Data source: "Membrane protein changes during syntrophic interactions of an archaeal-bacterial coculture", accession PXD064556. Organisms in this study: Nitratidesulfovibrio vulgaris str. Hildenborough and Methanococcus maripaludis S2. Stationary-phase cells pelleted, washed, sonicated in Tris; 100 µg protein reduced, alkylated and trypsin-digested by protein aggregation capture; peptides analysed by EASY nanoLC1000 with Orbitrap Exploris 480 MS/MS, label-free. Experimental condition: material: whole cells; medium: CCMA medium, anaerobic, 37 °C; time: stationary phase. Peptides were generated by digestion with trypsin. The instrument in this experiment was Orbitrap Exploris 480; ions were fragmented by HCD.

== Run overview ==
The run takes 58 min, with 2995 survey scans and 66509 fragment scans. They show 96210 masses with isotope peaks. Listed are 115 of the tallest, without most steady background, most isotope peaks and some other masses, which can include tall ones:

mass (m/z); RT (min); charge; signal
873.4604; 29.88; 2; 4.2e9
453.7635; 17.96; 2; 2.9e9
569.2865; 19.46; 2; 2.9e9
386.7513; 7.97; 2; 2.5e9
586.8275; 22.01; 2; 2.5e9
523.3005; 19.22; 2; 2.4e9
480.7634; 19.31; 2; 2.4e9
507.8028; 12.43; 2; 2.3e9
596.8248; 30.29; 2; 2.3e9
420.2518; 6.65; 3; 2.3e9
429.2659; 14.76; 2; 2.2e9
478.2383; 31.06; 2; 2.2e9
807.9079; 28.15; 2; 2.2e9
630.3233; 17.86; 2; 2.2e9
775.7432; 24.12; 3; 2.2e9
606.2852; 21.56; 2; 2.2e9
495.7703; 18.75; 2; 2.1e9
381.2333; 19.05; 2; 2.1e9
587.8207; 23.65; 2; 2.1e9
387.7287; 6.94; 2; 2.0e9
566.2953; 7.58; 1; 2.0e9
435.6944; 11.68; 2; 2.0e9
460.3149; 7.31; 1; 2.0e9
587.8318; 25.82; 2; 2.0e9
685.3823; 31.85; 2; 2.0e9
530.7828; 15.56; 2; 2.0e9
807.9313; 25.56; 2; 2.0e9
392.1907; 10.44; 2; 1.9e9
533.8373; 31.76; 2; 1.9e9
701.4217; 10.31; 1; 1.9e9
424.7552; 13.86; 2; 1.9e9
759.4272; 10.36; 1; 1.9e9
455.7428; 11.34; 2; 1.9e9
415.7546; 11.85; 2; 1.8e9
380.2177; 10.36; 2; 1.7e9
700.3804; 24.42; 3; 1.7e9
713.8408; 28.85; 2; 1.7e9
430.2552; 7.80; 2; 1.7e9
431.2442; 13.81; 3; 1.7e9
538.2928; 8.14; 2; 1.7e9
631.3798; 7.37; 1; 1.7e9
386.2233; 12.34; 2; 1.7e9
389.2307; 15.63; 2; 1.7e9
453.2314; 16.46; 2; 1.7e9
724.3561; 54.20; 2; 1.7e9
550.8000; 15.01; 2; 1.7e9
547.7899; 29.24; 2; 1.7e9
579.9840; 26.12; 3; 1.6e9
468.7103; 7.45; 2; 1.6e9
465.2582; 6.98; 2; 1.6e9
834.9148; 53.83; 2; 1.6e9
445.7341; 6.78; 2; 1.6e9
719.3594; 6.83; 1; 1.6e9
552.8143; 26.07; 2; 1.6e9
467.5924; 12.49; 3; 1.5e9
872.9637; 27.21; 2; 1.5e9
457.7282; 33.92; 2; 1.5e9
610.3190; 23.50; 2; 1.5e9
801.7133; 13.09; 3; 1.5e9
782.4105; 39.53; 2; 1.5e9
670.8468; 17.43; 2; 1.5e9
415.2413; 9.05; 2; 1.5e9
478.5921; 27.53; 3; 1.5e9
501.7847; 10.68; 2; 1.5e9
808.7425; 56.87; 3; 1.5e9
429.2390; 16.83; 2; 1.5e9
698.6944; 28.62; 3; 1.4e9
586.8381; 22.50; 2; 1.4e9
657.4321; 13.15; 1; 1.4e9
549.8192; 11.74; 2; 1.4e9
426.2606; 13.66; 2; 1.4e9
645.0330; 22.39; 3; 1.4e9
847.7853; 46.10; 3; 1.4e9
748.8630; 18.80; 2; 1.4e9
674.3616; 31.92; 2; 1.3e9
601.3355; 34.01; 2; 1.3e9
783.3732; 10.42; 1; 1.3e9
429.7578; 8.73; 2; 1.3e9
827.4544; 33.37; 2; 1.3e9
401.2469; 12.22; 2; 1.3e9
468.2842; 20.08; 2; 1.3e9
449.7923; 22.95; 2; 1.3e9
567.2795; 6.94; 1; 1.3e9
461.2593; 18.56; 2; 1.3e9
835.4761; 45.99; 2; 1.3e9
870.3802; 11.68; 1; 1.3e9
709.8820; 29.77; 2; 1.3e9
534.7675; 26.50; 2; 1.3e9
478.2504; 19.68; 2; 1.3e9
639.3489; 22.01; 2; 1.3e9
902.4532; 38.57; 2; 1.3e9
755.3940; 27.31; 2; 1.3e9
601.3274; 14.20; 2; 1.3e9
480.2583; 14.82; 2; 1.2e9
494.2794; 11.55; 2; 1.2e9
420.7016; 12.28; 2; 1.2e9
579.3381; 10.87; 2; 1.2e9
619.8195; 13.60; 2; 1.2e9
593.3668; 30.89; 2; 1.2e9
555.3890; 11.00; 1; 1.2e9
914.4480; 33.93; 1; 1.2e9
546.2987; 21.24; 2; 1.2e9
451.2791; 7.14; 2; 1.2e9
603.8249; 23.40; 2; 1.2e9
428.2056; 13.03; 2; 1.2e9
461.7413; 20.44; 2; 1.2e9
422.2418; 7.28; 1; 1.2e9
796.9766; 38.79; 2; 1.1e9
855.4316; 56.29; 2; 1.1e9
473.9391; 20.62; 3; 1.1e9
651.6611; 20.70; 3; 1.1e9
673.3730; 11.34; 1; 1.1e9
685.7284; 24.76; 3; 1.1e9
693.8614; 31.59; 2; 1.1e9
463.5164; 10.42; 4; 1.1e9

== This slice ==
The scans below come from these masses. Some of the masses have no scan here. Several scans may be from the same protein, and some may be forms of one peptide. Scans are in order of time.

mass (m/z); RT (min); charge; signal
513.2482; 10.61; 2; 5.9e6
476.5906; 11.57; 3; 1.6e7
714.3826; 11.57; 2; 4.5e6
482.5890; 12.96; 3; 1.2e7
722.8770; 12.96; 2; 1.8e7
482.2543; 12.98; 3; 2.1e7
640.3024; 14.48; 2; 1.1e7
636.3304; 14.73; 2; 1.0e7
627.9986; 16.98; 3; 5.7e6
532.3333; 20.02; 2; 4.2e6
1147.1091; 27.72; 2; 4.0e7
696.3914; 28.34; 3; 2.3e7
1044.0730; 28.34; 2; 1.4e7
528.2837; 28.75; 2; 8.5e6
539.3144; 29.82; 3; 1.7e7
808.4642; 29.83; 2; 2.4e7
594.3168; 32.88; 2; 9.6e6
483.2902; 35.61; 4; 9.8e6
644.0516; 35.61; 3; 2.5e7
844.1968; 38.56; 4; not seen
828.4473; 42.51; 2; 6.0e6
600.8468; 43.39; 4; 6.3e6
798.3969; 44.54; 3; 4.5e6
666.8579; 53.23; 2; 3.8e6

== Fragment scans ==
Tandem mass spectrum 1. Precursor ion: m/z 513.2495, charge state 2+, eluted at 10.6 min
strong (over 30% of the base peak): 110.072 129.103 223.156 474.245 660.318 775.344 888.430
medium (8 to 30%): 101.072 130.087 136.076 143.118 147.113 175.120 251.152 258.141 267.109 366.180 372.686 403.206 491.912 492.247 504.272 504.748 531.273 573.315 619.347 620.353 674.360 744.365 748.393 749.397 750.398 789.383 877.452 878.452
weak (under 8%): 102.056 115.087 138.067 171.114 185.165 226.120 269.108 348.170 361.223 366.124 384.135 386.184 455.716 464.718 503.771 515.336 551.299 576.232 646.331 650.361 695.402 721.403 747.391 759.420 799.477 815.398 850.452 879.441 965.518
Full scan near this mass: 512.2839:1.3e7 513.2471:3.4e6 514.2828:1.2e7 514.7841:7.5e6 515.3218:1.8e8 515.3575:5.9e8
Ion assignments:
y(4) 531.27
y(5) 660.32
y(6) 775.34
y(7) 888.43
b(2) 251.15
b(3) 366.18
b(7)^2 455.72
y(2)-18 226.12
b(3)-18 348.17
a(2) 223.16
imm. Q 101.07
imm. E 102.06
imm. H 110.07
Peptide call: HLDEMRQP - 0.99
Source protein: TPR domain protein (DVU_2210, Q729Y7, Nitratidesulfovibrio vulgaris)
Probably mixed in: VAHDKVVDTVANGGR, charge 3, m/z 513.28; its peaks: b(2) 171.11, y(1) 175.12, y(4) 403.21, y(5) 474.25, b(5) 551.30, y(6) 573.32, b(6) 650.36, y(7) 674.36

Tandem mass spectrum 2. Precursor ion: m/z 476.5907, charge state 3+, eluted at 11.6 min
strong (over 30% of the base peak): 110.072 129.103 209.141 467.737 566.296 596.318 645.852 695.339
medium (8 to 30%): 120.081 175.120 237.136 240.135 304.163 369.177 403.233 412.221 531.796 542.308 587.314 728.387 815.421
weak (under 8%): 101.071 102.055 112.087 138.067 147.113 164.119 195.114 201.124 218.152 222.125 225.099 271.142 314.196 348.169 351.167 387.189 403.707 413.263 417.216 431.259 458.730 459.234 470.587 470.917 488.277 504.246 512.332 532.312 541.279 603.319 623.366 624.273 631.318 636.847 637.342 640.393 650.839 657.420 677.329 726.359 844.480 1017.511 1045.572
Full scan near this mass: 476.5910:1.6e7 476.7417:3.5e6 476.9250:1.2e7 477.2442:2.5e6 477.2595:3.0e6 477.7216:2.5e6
Ion assignments:
y(1) 175.12
y(5) 657.42
y(7)^2 431.26
y(8)^2 488.28
y(9)^2 531.80
y(10)^2 596.32
y(11)^2 645.85
b(2) 237.14
b(6) 624.27
y(2)-17 314.20
y(3)-17 413.26
y(4)-17 512.33
y(5)-17 640.39
y(7)-17 844.48
y(10)-18^2 587.31
y(11)-18^2 636.85
y(11)-17^2 637.34
b(3)-18 348.17
a(2) 209.14
precursor-18^3 470.59
precursor-17^3 470.92
imm. Q 101.07
imm. E 102.06
imm. H 110.07
imm. R-17 112.09
imm. F 120.08
Peptide call: HVESNGFQVVRR - 0.99
Source protein: Methionine aminopeptidase (map, Q72CF9, Nitratidesulfovibrio vulgaris)

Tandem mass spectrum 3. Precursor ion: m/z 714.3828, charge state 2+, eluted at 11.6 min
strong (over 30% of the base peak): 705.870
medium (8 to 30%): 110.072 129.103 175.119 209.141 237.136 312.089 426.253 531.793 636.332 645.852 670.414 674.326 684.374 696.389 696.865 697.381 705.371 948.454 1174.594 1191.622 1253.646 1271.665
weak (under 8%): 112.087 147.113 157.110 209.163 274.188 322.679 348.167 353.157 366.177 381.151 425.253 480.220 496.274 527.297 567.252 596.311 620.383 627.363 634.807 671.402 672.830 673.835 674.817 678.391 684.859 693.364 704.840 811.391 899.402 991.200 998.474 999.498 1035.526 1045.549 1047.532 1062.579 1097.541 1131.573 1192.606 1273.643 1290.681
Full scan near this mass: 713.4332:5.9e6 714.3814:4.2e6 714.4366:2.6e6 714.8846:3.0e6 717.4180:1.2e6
The same neutral mass as scan 2, at another charge and at about the same time. The peaks in common include scan 2's b(2), y(1), y(9)^2, y(10)^2 and y(11)^2.
Ion assignments:
y(1) 175.12
y(9) 1062.58
y(9)^2 531.79
y(10) 1191.62
y(10)^2 596.31
y(11) 1290.68
y(11)^2 645.85
b(2) 237.14
b(3) 366.18
b(5) 567.25
b(8) 899.40
b(9) 998.47
b(10) 1097.54
b(11) 1253.65
y(1)-18 157.11
y(9)-17 1045.55
y(10)-17 1174.59
b(3)-18 348.17
a(2) 209.14
precursor-18^2 705.37
precursor-17^2 705.87
imm. H 110.07
imm. R-17 112.09
Peptide call: HVESNGFQVVRR - 0.99
Source protein: Methionine aminopeptidase (map, Q72CF9, Nitratidesulfovibrio vulgaris)
Probably mixed in: DAGHVHFTDTTAR, charge 2, m/z 714.34; its peaks: b(4) 381.15, b(5) 480.22, y(7) 811.39, y(8) 948.45

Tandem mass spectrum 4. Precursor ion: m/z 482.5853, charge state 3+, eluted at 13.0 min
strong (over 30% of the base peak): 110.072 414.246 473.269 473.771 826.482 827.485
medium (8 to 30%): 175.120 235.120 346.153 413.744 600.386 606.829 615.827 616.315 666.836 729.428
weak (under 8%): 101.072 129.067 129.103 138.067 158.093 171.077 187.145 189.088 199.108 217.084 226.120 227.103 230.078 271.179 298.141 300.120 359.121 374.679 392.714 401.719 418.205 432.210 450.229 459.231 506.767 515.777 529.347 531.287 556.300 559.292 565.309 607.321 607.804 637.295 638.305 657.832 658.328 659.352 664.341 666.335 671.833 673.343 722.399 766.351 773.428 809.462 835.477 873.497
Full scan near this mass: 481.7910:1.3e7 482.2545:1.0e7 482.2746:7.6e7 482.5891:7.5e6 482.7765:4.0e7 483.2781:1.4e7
Ion assignments:
y(1) 175.12
y(3) 418.21
y(4) 531.29
y(6) 773.43
y(11)^2 666.34
y(1)-17 158.09
a(2) 187.15
y(11)^2+i 666.84
Peptide call: LTNDEVNKLNER selected as M+1 - 0.45; else LTN(deam)DEVNKLNER - 0.15
The 1 Da shift has two readings: isotope or deamidation.
Source protein: Uncharacterized protein (MMP0592, Q6LZN2, Methanococcus maripaludis), if the peptide is right

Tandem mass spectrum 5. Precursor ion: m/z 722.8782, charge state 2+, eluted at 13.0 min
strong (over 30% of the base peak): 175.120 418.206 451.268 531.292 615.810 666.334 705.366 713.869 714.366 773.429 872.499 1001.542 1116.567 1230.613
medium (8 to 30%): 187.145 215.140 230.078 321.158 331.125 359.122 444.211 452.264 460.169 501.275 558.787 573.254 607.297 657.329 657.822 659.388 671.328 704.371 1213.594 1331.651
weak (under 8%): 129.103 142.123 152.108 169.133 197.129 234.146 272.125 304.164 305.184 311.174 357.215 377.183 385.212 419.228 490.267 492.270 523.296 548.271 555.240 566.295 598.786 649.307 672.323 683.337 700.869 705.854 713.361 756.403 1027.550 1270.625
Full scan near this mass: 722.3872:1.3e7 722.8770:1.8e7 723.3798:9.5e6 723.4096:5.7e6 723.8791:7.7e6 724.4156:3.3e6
Ion assignments:
y(1) 175.12
y(2) 304.16
y(3) 418.21
y(4) 531.29
y(5) 659.39
y(6) 773.43
y(7) 872.50
y(8) 1001.54
y(8)^2 501.28
y(9) 1116.57
y(9)^2 558.79
y(10) 1230.61
y(10)^2 615.81
y(11) 1331.65
y(11)^2 666.33
b(2) 215.14
b(4) 444.21
b(5) 573.25
b(6) 672.32
b(9) 1027.55
b(11) 1270.63
y(6)-17 756.40
y(8)-18^2 492.27
y(10)-17 1213.59
y(10)-17^2 607.30
y(11)-18^2 657.33
y(11)-17^2 657.82
b(2)-18 197.13
b(3)-18 311.17
b(5)-18 555.24
a(2) 187.15
precursor-18^2 713.87
precursor-17^2 714.37
internal-ND 230.08
internal-TND 331.13
internal-NDE 359.12
internal-TNDE 460.17
Peptide call: LTNDEVNKLNER - 0.99
Source protein: Uncharacterized protein (MMP0592, Q6LZN2, Methanococcus maripaludis)

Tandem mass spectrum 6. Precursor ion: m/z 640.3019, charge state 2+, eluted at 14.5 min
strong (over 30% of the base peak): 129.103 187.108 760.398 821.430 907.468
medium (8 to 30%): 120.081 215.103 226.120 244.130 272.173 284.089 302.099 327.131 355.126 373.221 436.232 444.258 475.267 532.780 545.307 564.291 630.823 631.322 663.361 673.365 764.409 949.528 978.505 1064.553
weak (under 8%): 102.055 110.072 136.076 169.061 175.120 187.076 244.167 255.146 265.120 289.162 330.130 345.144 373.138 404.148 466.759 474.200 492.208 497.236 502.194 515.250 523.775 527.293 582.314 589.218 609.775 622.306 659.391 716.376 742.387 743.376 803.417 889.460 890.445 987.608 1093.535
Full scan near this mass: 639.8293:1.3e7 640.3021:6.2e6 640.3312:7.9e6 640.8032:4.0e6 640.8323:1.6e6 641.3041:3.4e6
Ion assignments:
y(1) 175.12
y(2) 272.17
y(3) 373.22
y(4) 444.26
y(5) 545.31
y(6) 673.37
y(7) 760.40
y(8) 907.47
y(9) 978.51
y(10) 1093.54
b(3) 302.10
b(4) 373.14
y(2)-17 255.15
y(5)-18 527.29
y(7)-18 742.39
y(7)-17 743.38
y(8)-18 889.46
y(8)-17 890.45
b(2)-18 169.06
b(3)-18 284.09
b(4)-18 355.13
b(5)-18 502.19
a(1) 102.06
a(4) 345.14
imm. F 120.08
Peptide call: EGDAFSQTATPR - 0.99
Source protein: Uncharacterized protein (MMP1241, Q6LXV5, Methanococcus maripaludis)
Probably mixed in: DVDKGTVQFGGR, charge 2, m/z 639.83; its peaks: b(2) 215.10, y(3) 289.16, b(3) 330.13, y(4) 436.23, b(5) 515.25, y(5) 564.29, y(6) 663.36, y(7) 764.41, y(8) 821.43, y(9) 949.53, y(10) 1064.55

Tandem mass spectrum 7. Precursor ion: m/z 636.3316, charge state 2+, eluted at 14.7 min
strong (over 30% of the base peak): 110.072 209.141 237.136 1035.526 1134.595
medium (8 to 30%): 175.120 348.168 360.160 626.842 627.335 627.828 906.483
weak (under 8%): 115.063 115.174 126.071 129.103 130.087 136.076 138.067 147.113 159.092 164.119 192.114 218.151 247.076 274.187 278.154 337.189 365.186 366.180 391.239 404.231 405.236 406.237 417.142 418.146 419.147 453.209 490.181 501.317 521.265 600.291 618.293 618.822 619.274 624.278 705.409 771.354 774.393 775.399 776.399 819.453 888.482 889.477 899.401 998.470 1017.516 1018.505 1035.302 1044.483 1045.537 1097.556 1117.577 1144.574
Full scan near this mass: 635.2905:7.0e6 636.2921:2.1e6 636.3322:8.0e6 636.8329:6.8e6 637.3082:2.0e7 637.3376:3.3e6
Against scan 2, this peptide measures about 156.10 Da lighter. Recurring here: that scan's b(2), b(6) and y(1). Moved by the same mass: scan 2's y(5) to 501.32 (y(4) here).
Ion assignments:
y(1) 175.12
y(2) 274.19
y(4) 501.32
y(6) 705.41
y(7) 819.45
y(8) 906.48
y(9) 1035.53
y(10) 1134.60
b(2) 237.14
b(3) 366.18
b(4) 453.21
b(6) 624.28
b(7) 771.35
b(8) 899.40
b(9) 998.47
b(10) 1097.56
y(8)-18 888.48
y(9)-18 1017.52
y(9)-17 1018.51
y(10)-17 1117.58
b(3)-18 348.17
a(2) 209.14
precursor-18^2 627.34
imm. H 110.07
Peptide call: HVESNGFQVVR - 0.99
Source protein: Methionine aminopeptidase (map, Q72CF9, Nitratidesulfovibrio vulgaris)

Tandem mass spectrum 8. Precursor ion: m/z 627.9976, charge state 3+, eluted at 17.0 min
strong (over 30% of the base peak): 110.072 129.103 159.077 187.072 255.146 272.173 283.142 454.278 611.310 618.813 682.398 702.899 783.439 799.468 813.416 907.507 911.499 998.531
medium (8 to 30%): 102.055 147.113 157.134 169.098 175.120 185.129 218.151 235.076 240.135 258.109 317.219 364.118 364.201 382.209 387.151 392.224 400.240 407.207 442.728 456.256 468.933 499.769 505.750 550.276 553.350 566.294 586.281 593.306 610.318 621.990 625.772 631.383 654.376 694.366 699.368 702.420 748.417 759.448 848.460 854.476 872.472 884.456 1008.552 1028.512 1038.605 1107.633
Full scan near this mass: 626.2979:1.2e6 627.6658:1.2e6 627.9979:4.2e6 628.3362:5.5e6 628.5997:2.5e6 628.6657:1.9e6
Ion assignments: -
Peptide call: unassigned

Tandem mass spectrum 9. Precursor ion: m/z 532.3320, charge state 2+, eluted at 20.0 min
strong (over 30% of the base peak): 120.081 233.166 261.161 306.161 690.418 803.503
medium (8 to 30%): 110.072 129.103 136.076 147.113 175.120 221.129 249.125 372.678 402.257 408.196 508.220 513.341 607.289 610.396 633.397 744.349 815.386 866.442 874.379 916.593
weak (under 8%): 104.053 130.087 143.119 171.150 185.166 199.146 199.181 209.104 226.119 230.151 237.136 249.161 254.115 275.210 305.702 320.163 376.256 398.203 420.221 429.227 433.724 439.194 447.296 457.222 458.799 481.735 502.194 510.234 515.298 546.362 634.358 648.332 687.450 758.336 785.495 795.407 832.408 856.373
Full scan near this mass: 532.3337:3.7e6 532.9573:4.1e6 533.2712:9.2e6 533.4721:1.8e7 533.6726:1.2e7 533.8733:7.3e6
Ion assignments:
y(1) 147.11
y(2) 275.21
y(5) 546.36
y(7) 803.50
y(7)^2 402.26
y(8) 916.59
y(8)^2 458.80
b(2) 261.16
y(1)-18 129.10
y(1)-17 130.09
y(7)-18 785.50
a(2) 233.17
imm. F 120.08
Peptide call: FLEKLASKK - 0.65
Source protein: Uncharacterized protein (UPF0333 family) (HNP85_001399, A0A8T4CMY4, Methanococcus maripaludis), if the peptide is right

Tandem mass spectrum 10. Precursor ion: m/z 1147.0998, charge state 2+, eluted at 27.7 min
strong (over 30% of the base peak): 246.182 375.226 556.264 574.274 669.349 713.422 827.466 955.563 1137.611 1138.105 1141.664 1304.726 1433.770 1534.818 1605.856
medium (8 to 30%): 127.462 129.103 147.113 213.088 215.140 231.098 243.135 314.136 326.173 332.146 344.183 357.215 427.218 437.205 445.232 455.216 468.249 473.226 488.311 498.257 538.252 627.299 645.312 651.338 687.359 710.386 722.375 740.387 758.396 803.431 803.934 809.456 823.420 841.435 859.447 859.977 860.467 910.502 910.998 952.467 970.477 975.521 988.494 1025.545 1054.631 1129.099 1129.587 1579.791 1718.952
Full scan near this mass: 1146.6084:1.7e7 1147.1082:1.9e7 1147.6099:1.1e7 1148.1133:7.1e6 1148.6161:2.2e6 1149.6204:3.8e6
Ion assignments: -
Peptide call: none found

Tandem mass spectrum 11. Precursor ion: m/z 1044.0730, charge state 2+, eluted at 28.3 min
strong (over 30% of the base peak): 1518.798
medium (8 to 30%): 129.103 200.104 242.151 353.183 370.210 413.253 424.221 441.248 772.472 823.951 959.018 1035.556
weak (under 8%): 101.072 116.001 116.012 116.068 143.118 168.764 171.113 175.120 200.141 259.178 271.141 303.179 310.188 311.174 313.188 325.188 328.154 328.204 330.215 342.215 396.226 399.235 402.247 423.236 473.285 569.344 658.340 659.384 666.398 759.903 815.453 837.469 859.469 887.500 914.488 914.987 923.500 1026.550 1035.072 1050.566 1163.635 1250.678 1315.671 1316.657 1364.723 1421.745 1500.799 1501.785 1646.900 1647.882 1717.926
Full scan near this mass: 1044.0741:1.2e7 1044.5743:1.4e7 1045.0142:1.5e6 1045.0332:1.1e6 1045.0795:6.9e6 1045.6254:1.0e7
Ion assignments:
y(1) 175.12
y(2) 303.18
y(3) 402.25
y(4) 473.29
y(6) 659.38
y(7) 772.47
y(8) 887.50
y(9) 1050.57
y(11) 1250.68
y(12) 1364.72
y(13) 1421.75
y(14) 1518.80
y(14)^2 759.90
y(15) 1646.90
y(15)^2 823.95
y(16) 1717.93
y(16)^2 859.47
y(17)^2 923.50
y(18)^2 959.02
b(2) 171.11
b(3) 242.15
b(4) 370.21
b(5) 441.25
b(6) 569.34
b(7) 666.40
b(9) 837.47
b(13) 1315.67
b(13)^2 658.34
y(14)-18 1500.80
y(17)-18^2 914.49
y(17)-17^2 914.99
b(4)-17 353.18
b(5)-18 423.24
b(5)-17 424.22
a(2) 143.12
a(4) 342.22
a(5) 413.25
precursor-18^2 1035.07
precursor-17^2 1035.56
internal-AQ 200.10
internal-AK 200.14
internal-AQA 271.14
internal-IAQ 313.19
internal-AQAK 399.24
imm. Q 101.07
Peptide call: GIAQAKPGNSLYDISVAVQR - 0.99
Source protein: Methionine aminopeptidase (map, Q72CF9, Nitratidesulfovibrio vulgaris)

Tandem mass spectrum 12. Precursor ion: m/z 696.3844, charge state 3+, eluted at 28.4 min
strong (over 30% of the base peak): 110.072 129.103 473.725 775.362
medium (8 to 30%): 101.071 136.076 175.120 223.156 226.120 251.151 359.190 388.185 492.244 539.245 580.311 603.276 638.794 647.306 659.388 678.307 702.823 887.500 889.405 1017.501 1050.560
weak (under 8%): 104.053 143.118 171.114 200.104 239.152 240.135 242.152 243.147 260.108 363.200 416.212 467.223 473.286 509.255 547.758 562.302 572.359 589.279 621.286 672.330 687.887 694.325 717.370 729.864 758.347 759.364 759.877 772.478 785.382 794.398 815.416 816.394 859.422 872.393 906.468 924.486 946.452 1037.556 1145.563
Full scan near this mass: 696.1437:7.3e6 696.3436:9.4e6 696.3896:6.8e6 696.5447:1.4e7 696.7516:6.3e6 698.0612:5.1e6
The same neutral mass as scan 11, at another charge and at about the same time. Recurring here: that scan's b(2), b(3), y(1), y(4), y(6), y(7), y(8) and y(9).
Ion assignments:
y(1) 175.12
y(4) 473.29
y(5) 572.36
y(6) 659.39
y(7) 772.48
y(8) 887.50
y(9) 1050.56
b(2) 171.11
b(3) 242.15
b(10) 924.49
a(2) 143.12
imm. Q 101.07
imm. Y 136.08
Peptide call: GIAQAKPGNSLYDISVAVQR - 0.90
Source protein: Methionine aminopeptidase (map, Q72CF9, Nitratidesulfovibrio vulgaris)
Probably mixed in: HLESLHNDMQAQLNKMQAELQKNPGEETSR, charge 5, m/z 696.14; its peaks: b(2) 251.15, y(3) 363.20, y(4) 492.24, b(5) 580.31, y(5) 621.29, y(6) 678.31, b(6) 717.37, y(7) 775.36, y(8) 889.41, y(9) 1017.50, y(10) 1145.56

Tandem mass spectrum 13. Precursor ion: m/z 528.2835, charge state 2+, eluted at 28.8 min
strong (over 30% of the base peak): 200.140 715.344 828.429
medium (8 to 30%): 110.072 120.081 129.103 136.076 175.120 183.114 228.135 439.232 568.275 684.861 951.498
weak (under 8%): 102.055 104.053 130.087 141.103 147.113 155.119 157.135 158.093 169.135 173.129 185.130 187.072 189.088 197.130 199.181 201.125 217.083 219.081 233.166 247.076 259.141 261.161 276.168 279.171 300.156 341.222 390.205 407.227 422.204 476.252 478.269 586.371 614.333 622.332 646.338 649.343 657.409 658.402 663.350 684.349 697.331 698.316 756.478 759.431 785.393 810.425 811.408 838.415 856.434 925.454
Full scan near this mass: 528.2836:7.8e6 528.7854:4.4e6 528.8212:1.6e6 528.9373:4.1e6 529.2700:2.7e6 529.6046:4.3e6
Ion assignments:
y(1) 175.12
y(2) 276.17
y(3) 439.23
y(4) 568.28
y(5) 715.34
y(6) 828.43
b(2) 228.14
b(3) 341.22
y(1)-17 158.09
y(2)-17 259.14
y(3)-17 422.20
y(5)-18 697.33
y(5)-17 698.32
y(6)-18 810.43
y(6)-17 811.41
a(2) 200.14
internal-IF-28 233.17
internal-IF 261.16
internal-IFE 390.21
imm. E 102.06
imm. F 120.08
imm. Y 136.08
Peptide call: NIIFEYTR - 0.99
Source protein: Uncharacterized protein (MMP1241, Q6LXV5, Methanococcus maripaludis)
Probably mixed in: DAIVAGIGLAR, charge 2, m/z 528.32; its peaks: b(2) 187.07, b(3) 300.16, y(6) 586.37, y(7) 657.41, y(8) 756.48

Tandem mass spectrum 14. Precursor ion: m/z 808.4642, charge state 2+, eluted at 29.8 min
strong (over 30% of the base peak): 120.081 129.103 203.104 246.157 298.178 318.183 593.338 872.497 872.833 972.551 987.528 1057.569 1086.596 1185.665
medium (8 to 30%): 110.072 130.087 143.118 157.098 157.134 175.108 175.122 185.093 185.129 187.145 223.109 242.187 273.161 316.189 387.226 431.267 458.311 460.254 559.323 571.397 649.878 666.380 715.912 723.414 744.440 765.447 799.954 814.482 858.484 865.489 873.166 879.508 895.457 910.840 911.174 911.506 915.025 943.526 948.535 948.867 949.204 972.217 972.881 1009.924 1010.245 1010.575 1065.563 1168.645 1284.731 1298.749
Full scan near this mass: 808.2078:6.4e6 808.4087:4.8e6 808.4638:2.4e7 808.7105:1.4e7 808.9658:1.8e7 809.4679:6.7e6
Ion assignments:
y(1) 175.12
y(4) 458.31
y(5) 571.40
y(7) 814.48
y(8) 943.53
y(9) 1057.57
y(10) 1185.67
y(10)^2 593.34
y(11) 1298.75
y(11)^2 649.88
y(12)^2 723.41
b(3) 318.18
b(4) 431.27
y(10)-17 1168.65
a(2) 143.12
precursor-17^2 799.95
imm. F 120.08
Peptide call: GIFIKNENEIGLLR - 0.99
Source protein: Methionine aminopeptidase (map, Q72CF9, Nitratidesulfovibrio vulgaris)
Probably mixed in: TTIAIDPVTRIEGHLKAEVVVENGKVVDAR, charge 4, m/z 808.21; its peaks: b(2) 203.10, y(2) 246.16, b(3) 316.19, b(4) 387.23, y(4) 460.25, y(5) 559.32, y(7) 744.44, y(8) 858.48, y(9) 987.53, y(10) 1086.60, y(12) 1284.73

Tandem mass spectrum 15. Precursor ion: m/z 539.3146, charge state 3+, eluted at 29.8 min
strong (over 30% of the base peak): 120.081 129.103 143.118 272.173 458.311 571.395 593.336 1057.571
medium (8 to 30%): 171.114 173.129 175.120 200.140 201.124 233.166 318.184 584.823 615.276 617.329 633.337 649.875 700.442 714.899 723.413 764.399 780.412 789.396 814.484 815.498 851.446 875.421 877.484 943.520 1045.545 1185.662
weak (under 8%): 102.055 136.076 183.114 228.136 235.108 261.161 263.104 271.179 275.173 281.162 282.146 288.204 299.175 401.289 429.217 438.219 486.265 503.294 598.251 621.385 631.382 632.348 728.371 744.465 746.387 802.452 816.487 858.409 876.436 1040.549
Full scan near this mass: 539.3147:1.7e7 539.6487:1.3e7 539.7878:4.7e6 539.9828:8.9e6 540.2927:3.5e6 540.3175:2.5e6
The same neutral mass as scan 14, in a different charge state and at about the same time. Recurring here: scan 14's y(5), y(7), y(8), y(9), y(10), y(10)^2, y(11)^2 and y(12)^2.
Ion assignments:
y(1) 175.12
y(2) 288.20
y(3) 401.29
y(4) 458.31
y(5) 571.40
y(6) 700.44
y(7) 814.48
y(8) 943.52
y(9) 1057.57
y(10) 1185.66
y(10)^2 593.34
y(11)^2 649.88
y(12)^2 723.41
b(2) 171.11
b(3) 318.18
b(7) 802.45
b(9) 1045.55
y(2)-17 271.18
y(9)-17 1040.55
y(10)-17^2 584.82
y(12)-17^2 714.90
a(2) 143.12
internal-IF-28 233.17
internal-IF 261.16
imm. E 102.06
imm. F 120.08
Peptide call: GIFIKNENEIGLLR - 0.99
Source protein: Methionine aminopeptidase (map, Q72CF9, Nitratidesulfovibrio vulgaris)
Probably mixed in: QVAFFVDPR, charge 2, m/z 539.79; its peaks: b(2) 228.14, y(2) 272.17, b(3) 299.18, y(5) 633.34, y(6) 780.41, y(7) 851.45

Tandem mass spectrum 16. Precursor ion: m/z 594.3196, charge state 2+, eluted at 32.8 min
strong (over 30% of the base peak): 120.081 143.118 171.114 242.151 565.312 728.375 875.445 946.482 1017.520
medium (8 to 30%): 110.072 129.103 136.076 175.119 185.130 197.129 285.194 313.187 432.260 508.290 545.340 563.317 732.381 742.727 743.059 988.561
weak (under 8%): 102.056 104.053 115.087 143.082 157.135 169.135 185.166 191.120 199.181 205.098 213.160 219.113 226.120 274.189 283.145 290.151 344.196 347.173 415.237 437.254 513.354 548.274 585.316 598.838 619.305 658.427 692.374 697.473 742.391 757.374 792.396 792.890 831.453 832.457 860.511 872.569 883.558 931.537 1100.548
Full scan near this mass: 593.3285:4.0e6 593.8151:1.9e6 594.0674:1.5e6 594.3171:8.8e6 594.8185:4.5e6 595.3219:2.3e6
Ion assignments:
y(1) 175.12
y(2) 274.19
y(3) 437.25
y(4) 508.29
y(5) 565.31
y(6) 728.38
y(7) 875.45
y(8) 946.48
y(9) 1017.52
b(2) 171.11
b(3) 242.15
b(4) 313.19
a(2) 143.12
a(4) 285.19
precursor-18^2 585.32
internal-AA-28 115.09
internal-AA 143.08
internal-LA-28 157.14
internal-LA 185.13
internal-AF-28 191.12
internal-AF 219.11
internal-AAF 290.15
imm. F 120.08
imm. Y 136.08
Peptide call: GLAAFYGAYVR - 0.99
Source protein: TPR domain protein (DVU_2210, Q729Y7, Nitratidesulfovibrio vulgaris)
Probably mixed in: FGEMERDVLVAHGAAMLLKER, charge 4, m/z 593.82; its peaks: b(2) 205.10, y(3) 432.26, y(4) 545.34, y(5) 658.43, y(7) 860.51, y(8) 931.54, y(9) 988.56

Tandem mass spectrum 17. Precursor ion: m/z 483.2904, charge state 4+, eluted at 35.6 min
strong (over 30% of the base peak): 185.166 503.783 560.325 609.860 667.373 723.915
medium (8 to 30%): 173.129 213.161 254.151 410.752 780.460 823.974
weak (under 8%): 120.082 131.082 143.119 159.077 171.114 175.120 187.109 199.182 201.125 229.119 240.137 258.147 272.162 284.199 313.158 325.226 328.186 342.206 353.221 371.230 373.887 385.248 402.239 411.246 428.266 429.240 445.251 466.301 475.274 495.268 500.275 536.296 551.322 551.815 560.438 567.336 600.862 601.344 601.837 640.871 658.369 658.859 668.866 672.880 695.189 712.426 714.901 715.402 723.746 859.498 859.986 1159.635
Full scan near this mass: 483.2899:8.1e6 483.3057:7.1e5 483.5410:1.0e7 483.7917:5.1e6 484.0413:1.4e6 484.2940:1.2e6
Ion assignments:
y(1) 175.12
y(4) 428.27
y(7)^2 410.75
y(8)^2 475.27
y(9)^2 503.78
y(10)^2 560.33
y(10)^3 373.89
y(11)^2 609.86
y(12)^2 667.37
y(12)^3 445.25
y(13)^2 723.92
y(14)^2 780.46
y(15)^2 823.97
y(16)^2 859.50
b(2) 213.16
b(3) 284.20
b(4) 371.23
b(7) 712.43
y(5)-17 567.34
y(7)-17^2 402.24
y(9)-17^2 495.27
y(10)-18^2 551.32
y(10)-17^2 551.82
y(11)-17^2 601.34
y(12)-18^2 658.37
y(12)-17^2 658.86
y(13)-17^2 715.40
b(4)-18 353.22
b(5)-18 466.30
a(2) 185.17
internal-AS-28 131.08
internal-VA-28 143.12
internal-AS 159.08
internal-VA 171.11
internal-SI-28 173.13
internal-SI 201.13
internal-LD 229.12
internal-VAS-18 240.14
internal-PGV 254.15
internal-VAS 258.15
internal-ASI 272.16
internal-LDV 328.19
internal-ILD 342.21
internal-ASIL 385.25
internal-SILD 429.24
Peptide call: IVASILDVLGEHVRPGVR - 0.99
Source protein: Methionine aminopeptidase (map, Q72CF9, Nitratidesulfovibrio vulgaris)

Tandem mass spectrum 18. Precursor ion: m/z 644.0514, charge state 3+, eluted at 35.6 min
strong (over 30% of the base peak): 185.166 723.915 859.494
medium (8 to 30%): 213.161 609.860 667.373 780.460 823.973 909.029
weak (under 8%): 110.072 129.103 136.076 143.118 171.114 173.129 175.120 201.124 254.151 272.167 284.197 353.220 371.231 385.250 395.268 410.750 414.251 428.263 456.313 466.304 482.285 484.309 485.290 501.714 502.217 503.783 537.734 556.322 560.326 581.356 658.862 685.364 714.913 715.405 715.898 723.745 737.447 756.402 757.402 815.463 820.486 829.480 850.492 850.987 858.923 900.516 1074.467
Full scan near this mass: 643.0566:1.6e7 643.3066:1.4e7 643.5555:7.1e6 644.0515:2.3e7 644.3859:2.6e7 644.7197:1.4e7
Same neutral mass as scan 17, at another charge and at about the same time. Shared peaks include that scan's y(9)^2, y(10)^2, y(11)^2, y(12)^2, y(13)^2, y(14)^2, y(15)^2 and y(16)^2.
Ion assignments:
y(1) 175.12
y(4) 428.26
y(7) 820.49
y(7)^2 410.75
y(9)^2 503.78
y(10)^2 560.33
y(11)^2 609.86
y(12)^2 667.37
y(13)^2 723.92
y(14)^2 780.46
y(15)^2 823.97
y(16)^2 859.49
y(17)^2 909.03
b(2) 213.16
b(3) 284.20
b(4) 371.23
b(5) 484.31
y(12)-17^2 658.86
y(13)-18^2 714.91
y(13)-17^2 715.41
y(15)-17^2 815.46
y(16)-18^2 850.49
y(16)-17^2 850.99
y(17)-17^2 900.52
b(4)-18 353.22
b(5)-18 466.30
a(2) 185.17
internal-VA-28 143.12
internal-VA 171.11
internal-SI-28 173.13
internal-SI 201.12
internal-PGV 254.15
imm. H 110.07
Peptide call: IVASILDVLGEHVRPGVR - 0.99
Source protein: Methionine aminopeptidase (map, Q72CF9, Nitratidesulfovibrio vulgaris)

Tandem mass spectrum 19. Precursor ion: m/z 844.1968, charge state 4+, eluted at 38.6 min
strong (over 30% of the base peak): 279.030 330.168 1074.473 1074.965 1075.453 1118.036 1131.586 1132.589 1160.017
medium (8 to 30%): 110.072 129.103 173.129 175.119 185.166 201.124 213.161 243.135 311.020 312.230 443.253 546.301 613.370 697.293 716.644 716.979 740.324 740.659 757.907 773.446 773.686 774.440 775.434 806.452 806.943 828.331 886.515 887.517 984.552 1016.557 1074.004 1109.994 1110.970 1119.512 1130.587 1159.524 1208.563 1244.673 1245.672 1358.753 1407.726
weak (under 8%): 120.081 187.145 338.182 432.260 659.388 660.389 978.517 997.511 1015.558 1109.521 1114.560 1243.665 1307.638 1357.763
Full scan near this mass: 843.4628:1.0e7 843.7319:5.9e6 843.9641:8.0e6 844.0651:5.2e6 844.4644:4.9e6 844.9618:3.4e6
Ion assignments: -
Peptide call: none found
Part of the spectrum fits: SLELIDELNINGTVR, charge 2, m/z 843.46; its peaks: y(1) 175.12, b(2) 201.12, b(3) 330.17, y(4) 432.26, b(4) 443.25, y(5) 546.30, y(6) 659.39, y(8) 886.52, y(9) 1015.56, y(10) 1130.59, y(11) 1243.67

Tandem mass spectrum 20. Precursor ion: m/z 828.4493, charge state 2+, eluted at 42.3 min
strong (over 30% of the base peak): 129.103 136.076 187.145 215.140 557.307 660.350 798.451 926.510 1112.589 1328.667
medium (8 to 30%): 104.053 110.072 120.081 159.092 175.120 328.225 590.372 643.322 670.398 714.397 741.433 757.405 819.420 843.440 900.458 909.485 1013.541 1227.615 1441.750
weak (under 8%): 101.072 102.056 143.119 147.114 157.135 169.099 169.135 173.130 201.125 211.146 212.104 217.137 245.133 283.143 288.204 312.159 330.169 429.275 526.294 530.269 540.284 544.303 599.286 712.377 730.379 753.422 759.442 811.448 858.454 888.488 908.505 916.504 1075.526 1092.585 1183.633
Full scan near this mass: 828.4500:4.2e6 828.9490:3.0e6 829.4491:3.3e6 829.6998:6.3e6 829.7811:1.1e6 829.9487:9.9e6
Ion assignments:
y(1) 175.12
y(5) 557.31
y(6) 670.40
y(7) 741.43
y(8) 798.45
y(9) 926.51
y(10) 1112.59
y(11) 1227.62
y(12) 1328.67
y(13) 1441.75
b(2) 215.14
b(3) 328.23
b(4) 429.28
b(5) 544.30
b(6) 730.38
y(5)-17 540.28
y(9)-18 908.51
y(9)-17 909.49
b(5)-18 526.29
b(6)-18 712.38
a(2) 187.15
internal-LP 211.15
internal-LTD-18 312.16
internal-LTD 330.17
imm. Q 101.07
imm. W 159.09
Peptide call: TLLTDWQGALPGLDR - 0.99
Source protein: TPR domain protein (DVU_2210, Q729Y7, Nitratidesulfovibrio vulgaris)
Probably mixed in: MLLDGILGPLNTDQR, charge 2, m/z 828.44; its peaks: b(2) 245.13, b(5) 530.27, y(7) 843.44, y(8) 900.46, y(9) 1013.54

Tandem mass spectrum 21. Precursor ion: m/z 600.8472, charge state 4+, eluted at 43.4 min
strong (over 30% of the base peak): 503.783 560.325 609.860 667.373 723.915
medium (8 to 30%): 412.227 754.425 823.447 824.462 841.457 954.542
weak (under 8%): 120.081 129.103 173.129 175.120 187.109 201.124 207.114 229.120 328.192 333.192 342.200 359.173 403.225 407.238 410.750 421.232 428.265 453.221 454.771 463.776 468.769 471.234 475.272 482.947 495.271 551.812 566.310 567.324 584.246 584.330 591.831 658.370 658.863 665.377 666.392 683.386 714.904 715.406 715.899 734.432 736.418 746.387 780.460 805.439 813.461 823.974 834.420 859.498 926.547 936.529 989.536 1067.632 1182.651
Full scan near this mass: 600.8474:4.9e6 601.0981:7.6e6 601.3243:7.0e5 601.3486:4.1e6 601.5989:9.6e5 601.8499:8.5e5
Against scan 17, this peptide measures about 470.23 Da heavier. Recurring here: scan 17's y(9)^2, y(10)^2, y(11)^2, y(12)^2, y(13)^2, y(14)^2, y(15)^2 and y(16)^2. Shifted by that mass: that scan's b(2) to 683.39 (b(6) here), b(3) to 754.43 (b(7) here), b(4) to 841.46 (b(8) here), b(7) to 1182.65 (b(11) here).
Ion assignments:
y(1) 175.12
y(4) 428.27
y(7)^2 410.75
y(8)^2 475.27
y(9)^2 503.78
y(10)^2 560.33
y(11)^2 609.86
y(12)^2 667.37
y(13)^2 723.92
y(13)^3 482.95
y(14)^2 780.46
y(15)^2 823.97
y(16)^2 859.50
b(4) 471.23
b(6) 683.39
b(6)^2 342.20
b(7) 754.43
b(8) 841.46
b(8)^2 421.23
b(9) 954.54
b(10) 1067.63
b(11) 1182.65
b(11)^2 591.83
b(18)^3 658.37
y(9)-17 989.54
y(9)-17^2 495.27
y(10)-17^2 551.81
y(12)-17^2 658.86
y(13)-17^2 715.41
b(4)-18 453.22
b(5)-18 566.31
b(6)-18 665.38
b(6)-18^2 333.19
b(7)-18 736.42
b(8)-18 823.45
b(8)-18^2 412.23
b(9)-18 936.53
b(9)-18^2 468.77
a(8) 813.46
a(9) 926.55
internal-SI-28 173.13
internal-SI 201.12
internal-LD 229.12
Peptide call: EANRIVASILDVLGEHVRPGVR - 0.99
Source protein: Methionine aminopeptidase (map, Q72CF9, Nitratidesulfovibrio vulgaris)

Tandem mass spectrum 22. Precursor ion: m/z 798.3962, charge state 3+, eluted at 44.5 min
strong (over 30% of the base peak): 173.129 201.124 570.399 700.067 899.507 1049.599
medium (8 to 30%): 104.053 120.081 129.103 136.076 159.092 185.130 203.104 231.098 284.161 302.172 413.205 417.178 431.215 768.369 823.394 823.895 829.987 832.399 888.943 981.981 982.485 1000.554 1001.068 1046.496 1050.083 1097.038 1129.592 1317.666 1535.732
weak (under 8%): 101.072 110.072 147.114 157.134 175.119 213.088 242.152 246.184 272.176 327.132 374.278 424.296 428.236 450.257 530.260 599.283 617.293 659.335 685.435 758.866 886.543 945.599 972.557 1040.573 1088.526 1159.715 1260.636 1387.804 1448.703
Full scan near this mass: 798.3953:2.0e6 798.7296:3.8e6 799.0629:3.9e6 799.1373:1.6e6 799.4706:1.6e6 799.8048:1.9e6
Ion assignments: -
Peptide call: unknown

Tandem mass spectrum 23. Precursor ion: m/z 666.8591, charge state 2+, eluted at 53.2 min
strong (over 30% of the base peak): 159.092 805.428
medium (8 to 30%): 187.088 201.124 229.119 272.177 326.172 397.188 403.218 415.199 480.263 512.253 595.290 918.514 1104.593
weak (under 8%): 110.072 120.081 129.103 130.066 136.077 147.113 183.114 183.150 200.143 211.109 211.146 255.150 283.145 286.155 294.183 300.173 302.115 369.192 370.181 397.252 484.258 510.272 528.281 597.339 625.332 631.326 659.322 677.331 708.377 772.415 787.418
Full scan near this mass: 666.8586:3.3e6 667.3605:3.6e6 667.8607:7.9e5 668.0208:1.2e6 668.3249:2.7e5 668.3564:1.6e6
Ion assignments:
y(1) 147.11
y(2) 294.18
y(3) 480.26
y(4) 595.29
y(5) 708.38
y(6) 805.43
y(6)^2 403.22
y(7) 918.51
y(8) 1104.59
b(2) 229.12
b(3) 415.20
b(4) 528.28
b(5) 625.33
y(1)-18 129.10
y(6)-18 787.42
b(2)-18 211.11
b(3)-18 397.19
b(4)-18 510.27
a(2) 201.12
a(5) 597.34
internal-LP-28 183.15
internal-LP 211.15
internal-WL-28 272.18
internal-VW 286.16
internal-WL 300.17
internal-DW 302.12
internal-PLD 326.17
internal-PLDW 512.25
internal-PLDWF 659.32
imm. F 120.08
imm. W 159.09
Peptide call: EVWLPLDWFK - 0.99
Source protein: TPR domain protein (DVU_2210, Q729Y7, Nitratidesulfovibrio vulgaris)

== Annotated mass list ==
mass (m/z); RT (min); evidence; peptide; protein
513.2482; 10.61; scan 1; HLDEMRQP; TPR domain protein (Q729Y7)
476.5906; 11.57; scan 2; HVESNGFQVVRR; map
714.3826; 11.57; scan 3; HVESNGFQVVRR; map
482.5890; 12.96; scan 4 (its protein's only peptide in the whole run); LTNDEVNKLNER selected as M+1 (only a guess); Uncharacterized protein (Q6LZN2), if the peptide is right (rests on one peptide)
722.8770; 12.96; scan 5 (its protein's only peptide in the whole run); LTNDEVNKLNER; Uncharacterized protein (Q6LZN2) (rests on one peptide)
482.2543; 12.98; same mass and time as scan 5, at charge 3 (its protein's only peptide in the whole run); LTNDEVNKLNER; Uncharacterized protein (Q6LZN2) (rests on one peptide)
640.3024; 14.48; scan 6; EGDAFSQTATPR; Uncharacterized protein (Q6LXV5)
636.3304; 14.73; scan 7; HVESNGFQVVR; map
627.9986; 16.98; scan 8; unknown; -
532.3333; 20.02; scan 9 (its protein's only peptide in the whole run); FLEKLASKK (uncertain); Uncharacterized protein (UPF0333 family) (A0A8T4CMY4), if the peptide is right (rests on one peptide)
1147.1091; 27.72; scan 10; unknown; -
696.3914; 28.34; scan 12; GIAQAKPGNSLYDISVAVQR; map
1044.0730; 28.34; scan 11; GIAQAKPGNSLYDISVAVQR; map
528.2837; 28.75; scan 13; NIIFEYTR; Uncharacterized protein (Q6LXV5)
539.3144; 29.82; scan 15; GIFIKNENEIGLLR; map
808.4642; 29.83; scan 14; GIFIKNENEIGLLR; map
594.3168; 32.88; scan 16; GLAAFYGAYVR; TPR domain protein (Q729Y7)
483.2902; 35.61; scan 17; IVASILDVLGEHVRPGVR; map
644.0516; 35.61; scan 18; IVASILDVLGEHVRPGVR; map
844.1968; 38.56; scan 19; unknown; -
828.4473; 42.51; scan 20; TLLTDWQGALPGLDR; TPR domain protein (Q729Y7)
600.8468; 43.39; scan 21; EANRIVASILDVLGEHVRPGVR; map
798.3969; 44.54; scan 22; unknown; -
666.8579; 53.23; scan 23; EVWLPLDWFK; TPR domain protein (Q729Y7)

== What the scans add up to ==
- Scans 1, 16, 20 and 23: 4 peptides of TPR domain protein (DVU_2210, Q729Y7, Nitratidesulfovibrio vulgaris). These scans cover residues 164-173, 461-486 and 568-575 of its 575 residues.
- Scans 2, 3, 7, 11, 12, 14, 15, 17, 18 and 21: 6 peptides of Methionine aminopeptidase (map, Q72CF9, Nitratidesulfovibrio vulgaris). These scans cover residues 6-41 and 138-169 of its 259 residues.
- Scans 6 and 13: 2 peptides of Uncharacterized protein (MMP1241, Q6LXV5, Methanococcus maripaludis). These scans cover residues 54-73 of its 119 residues.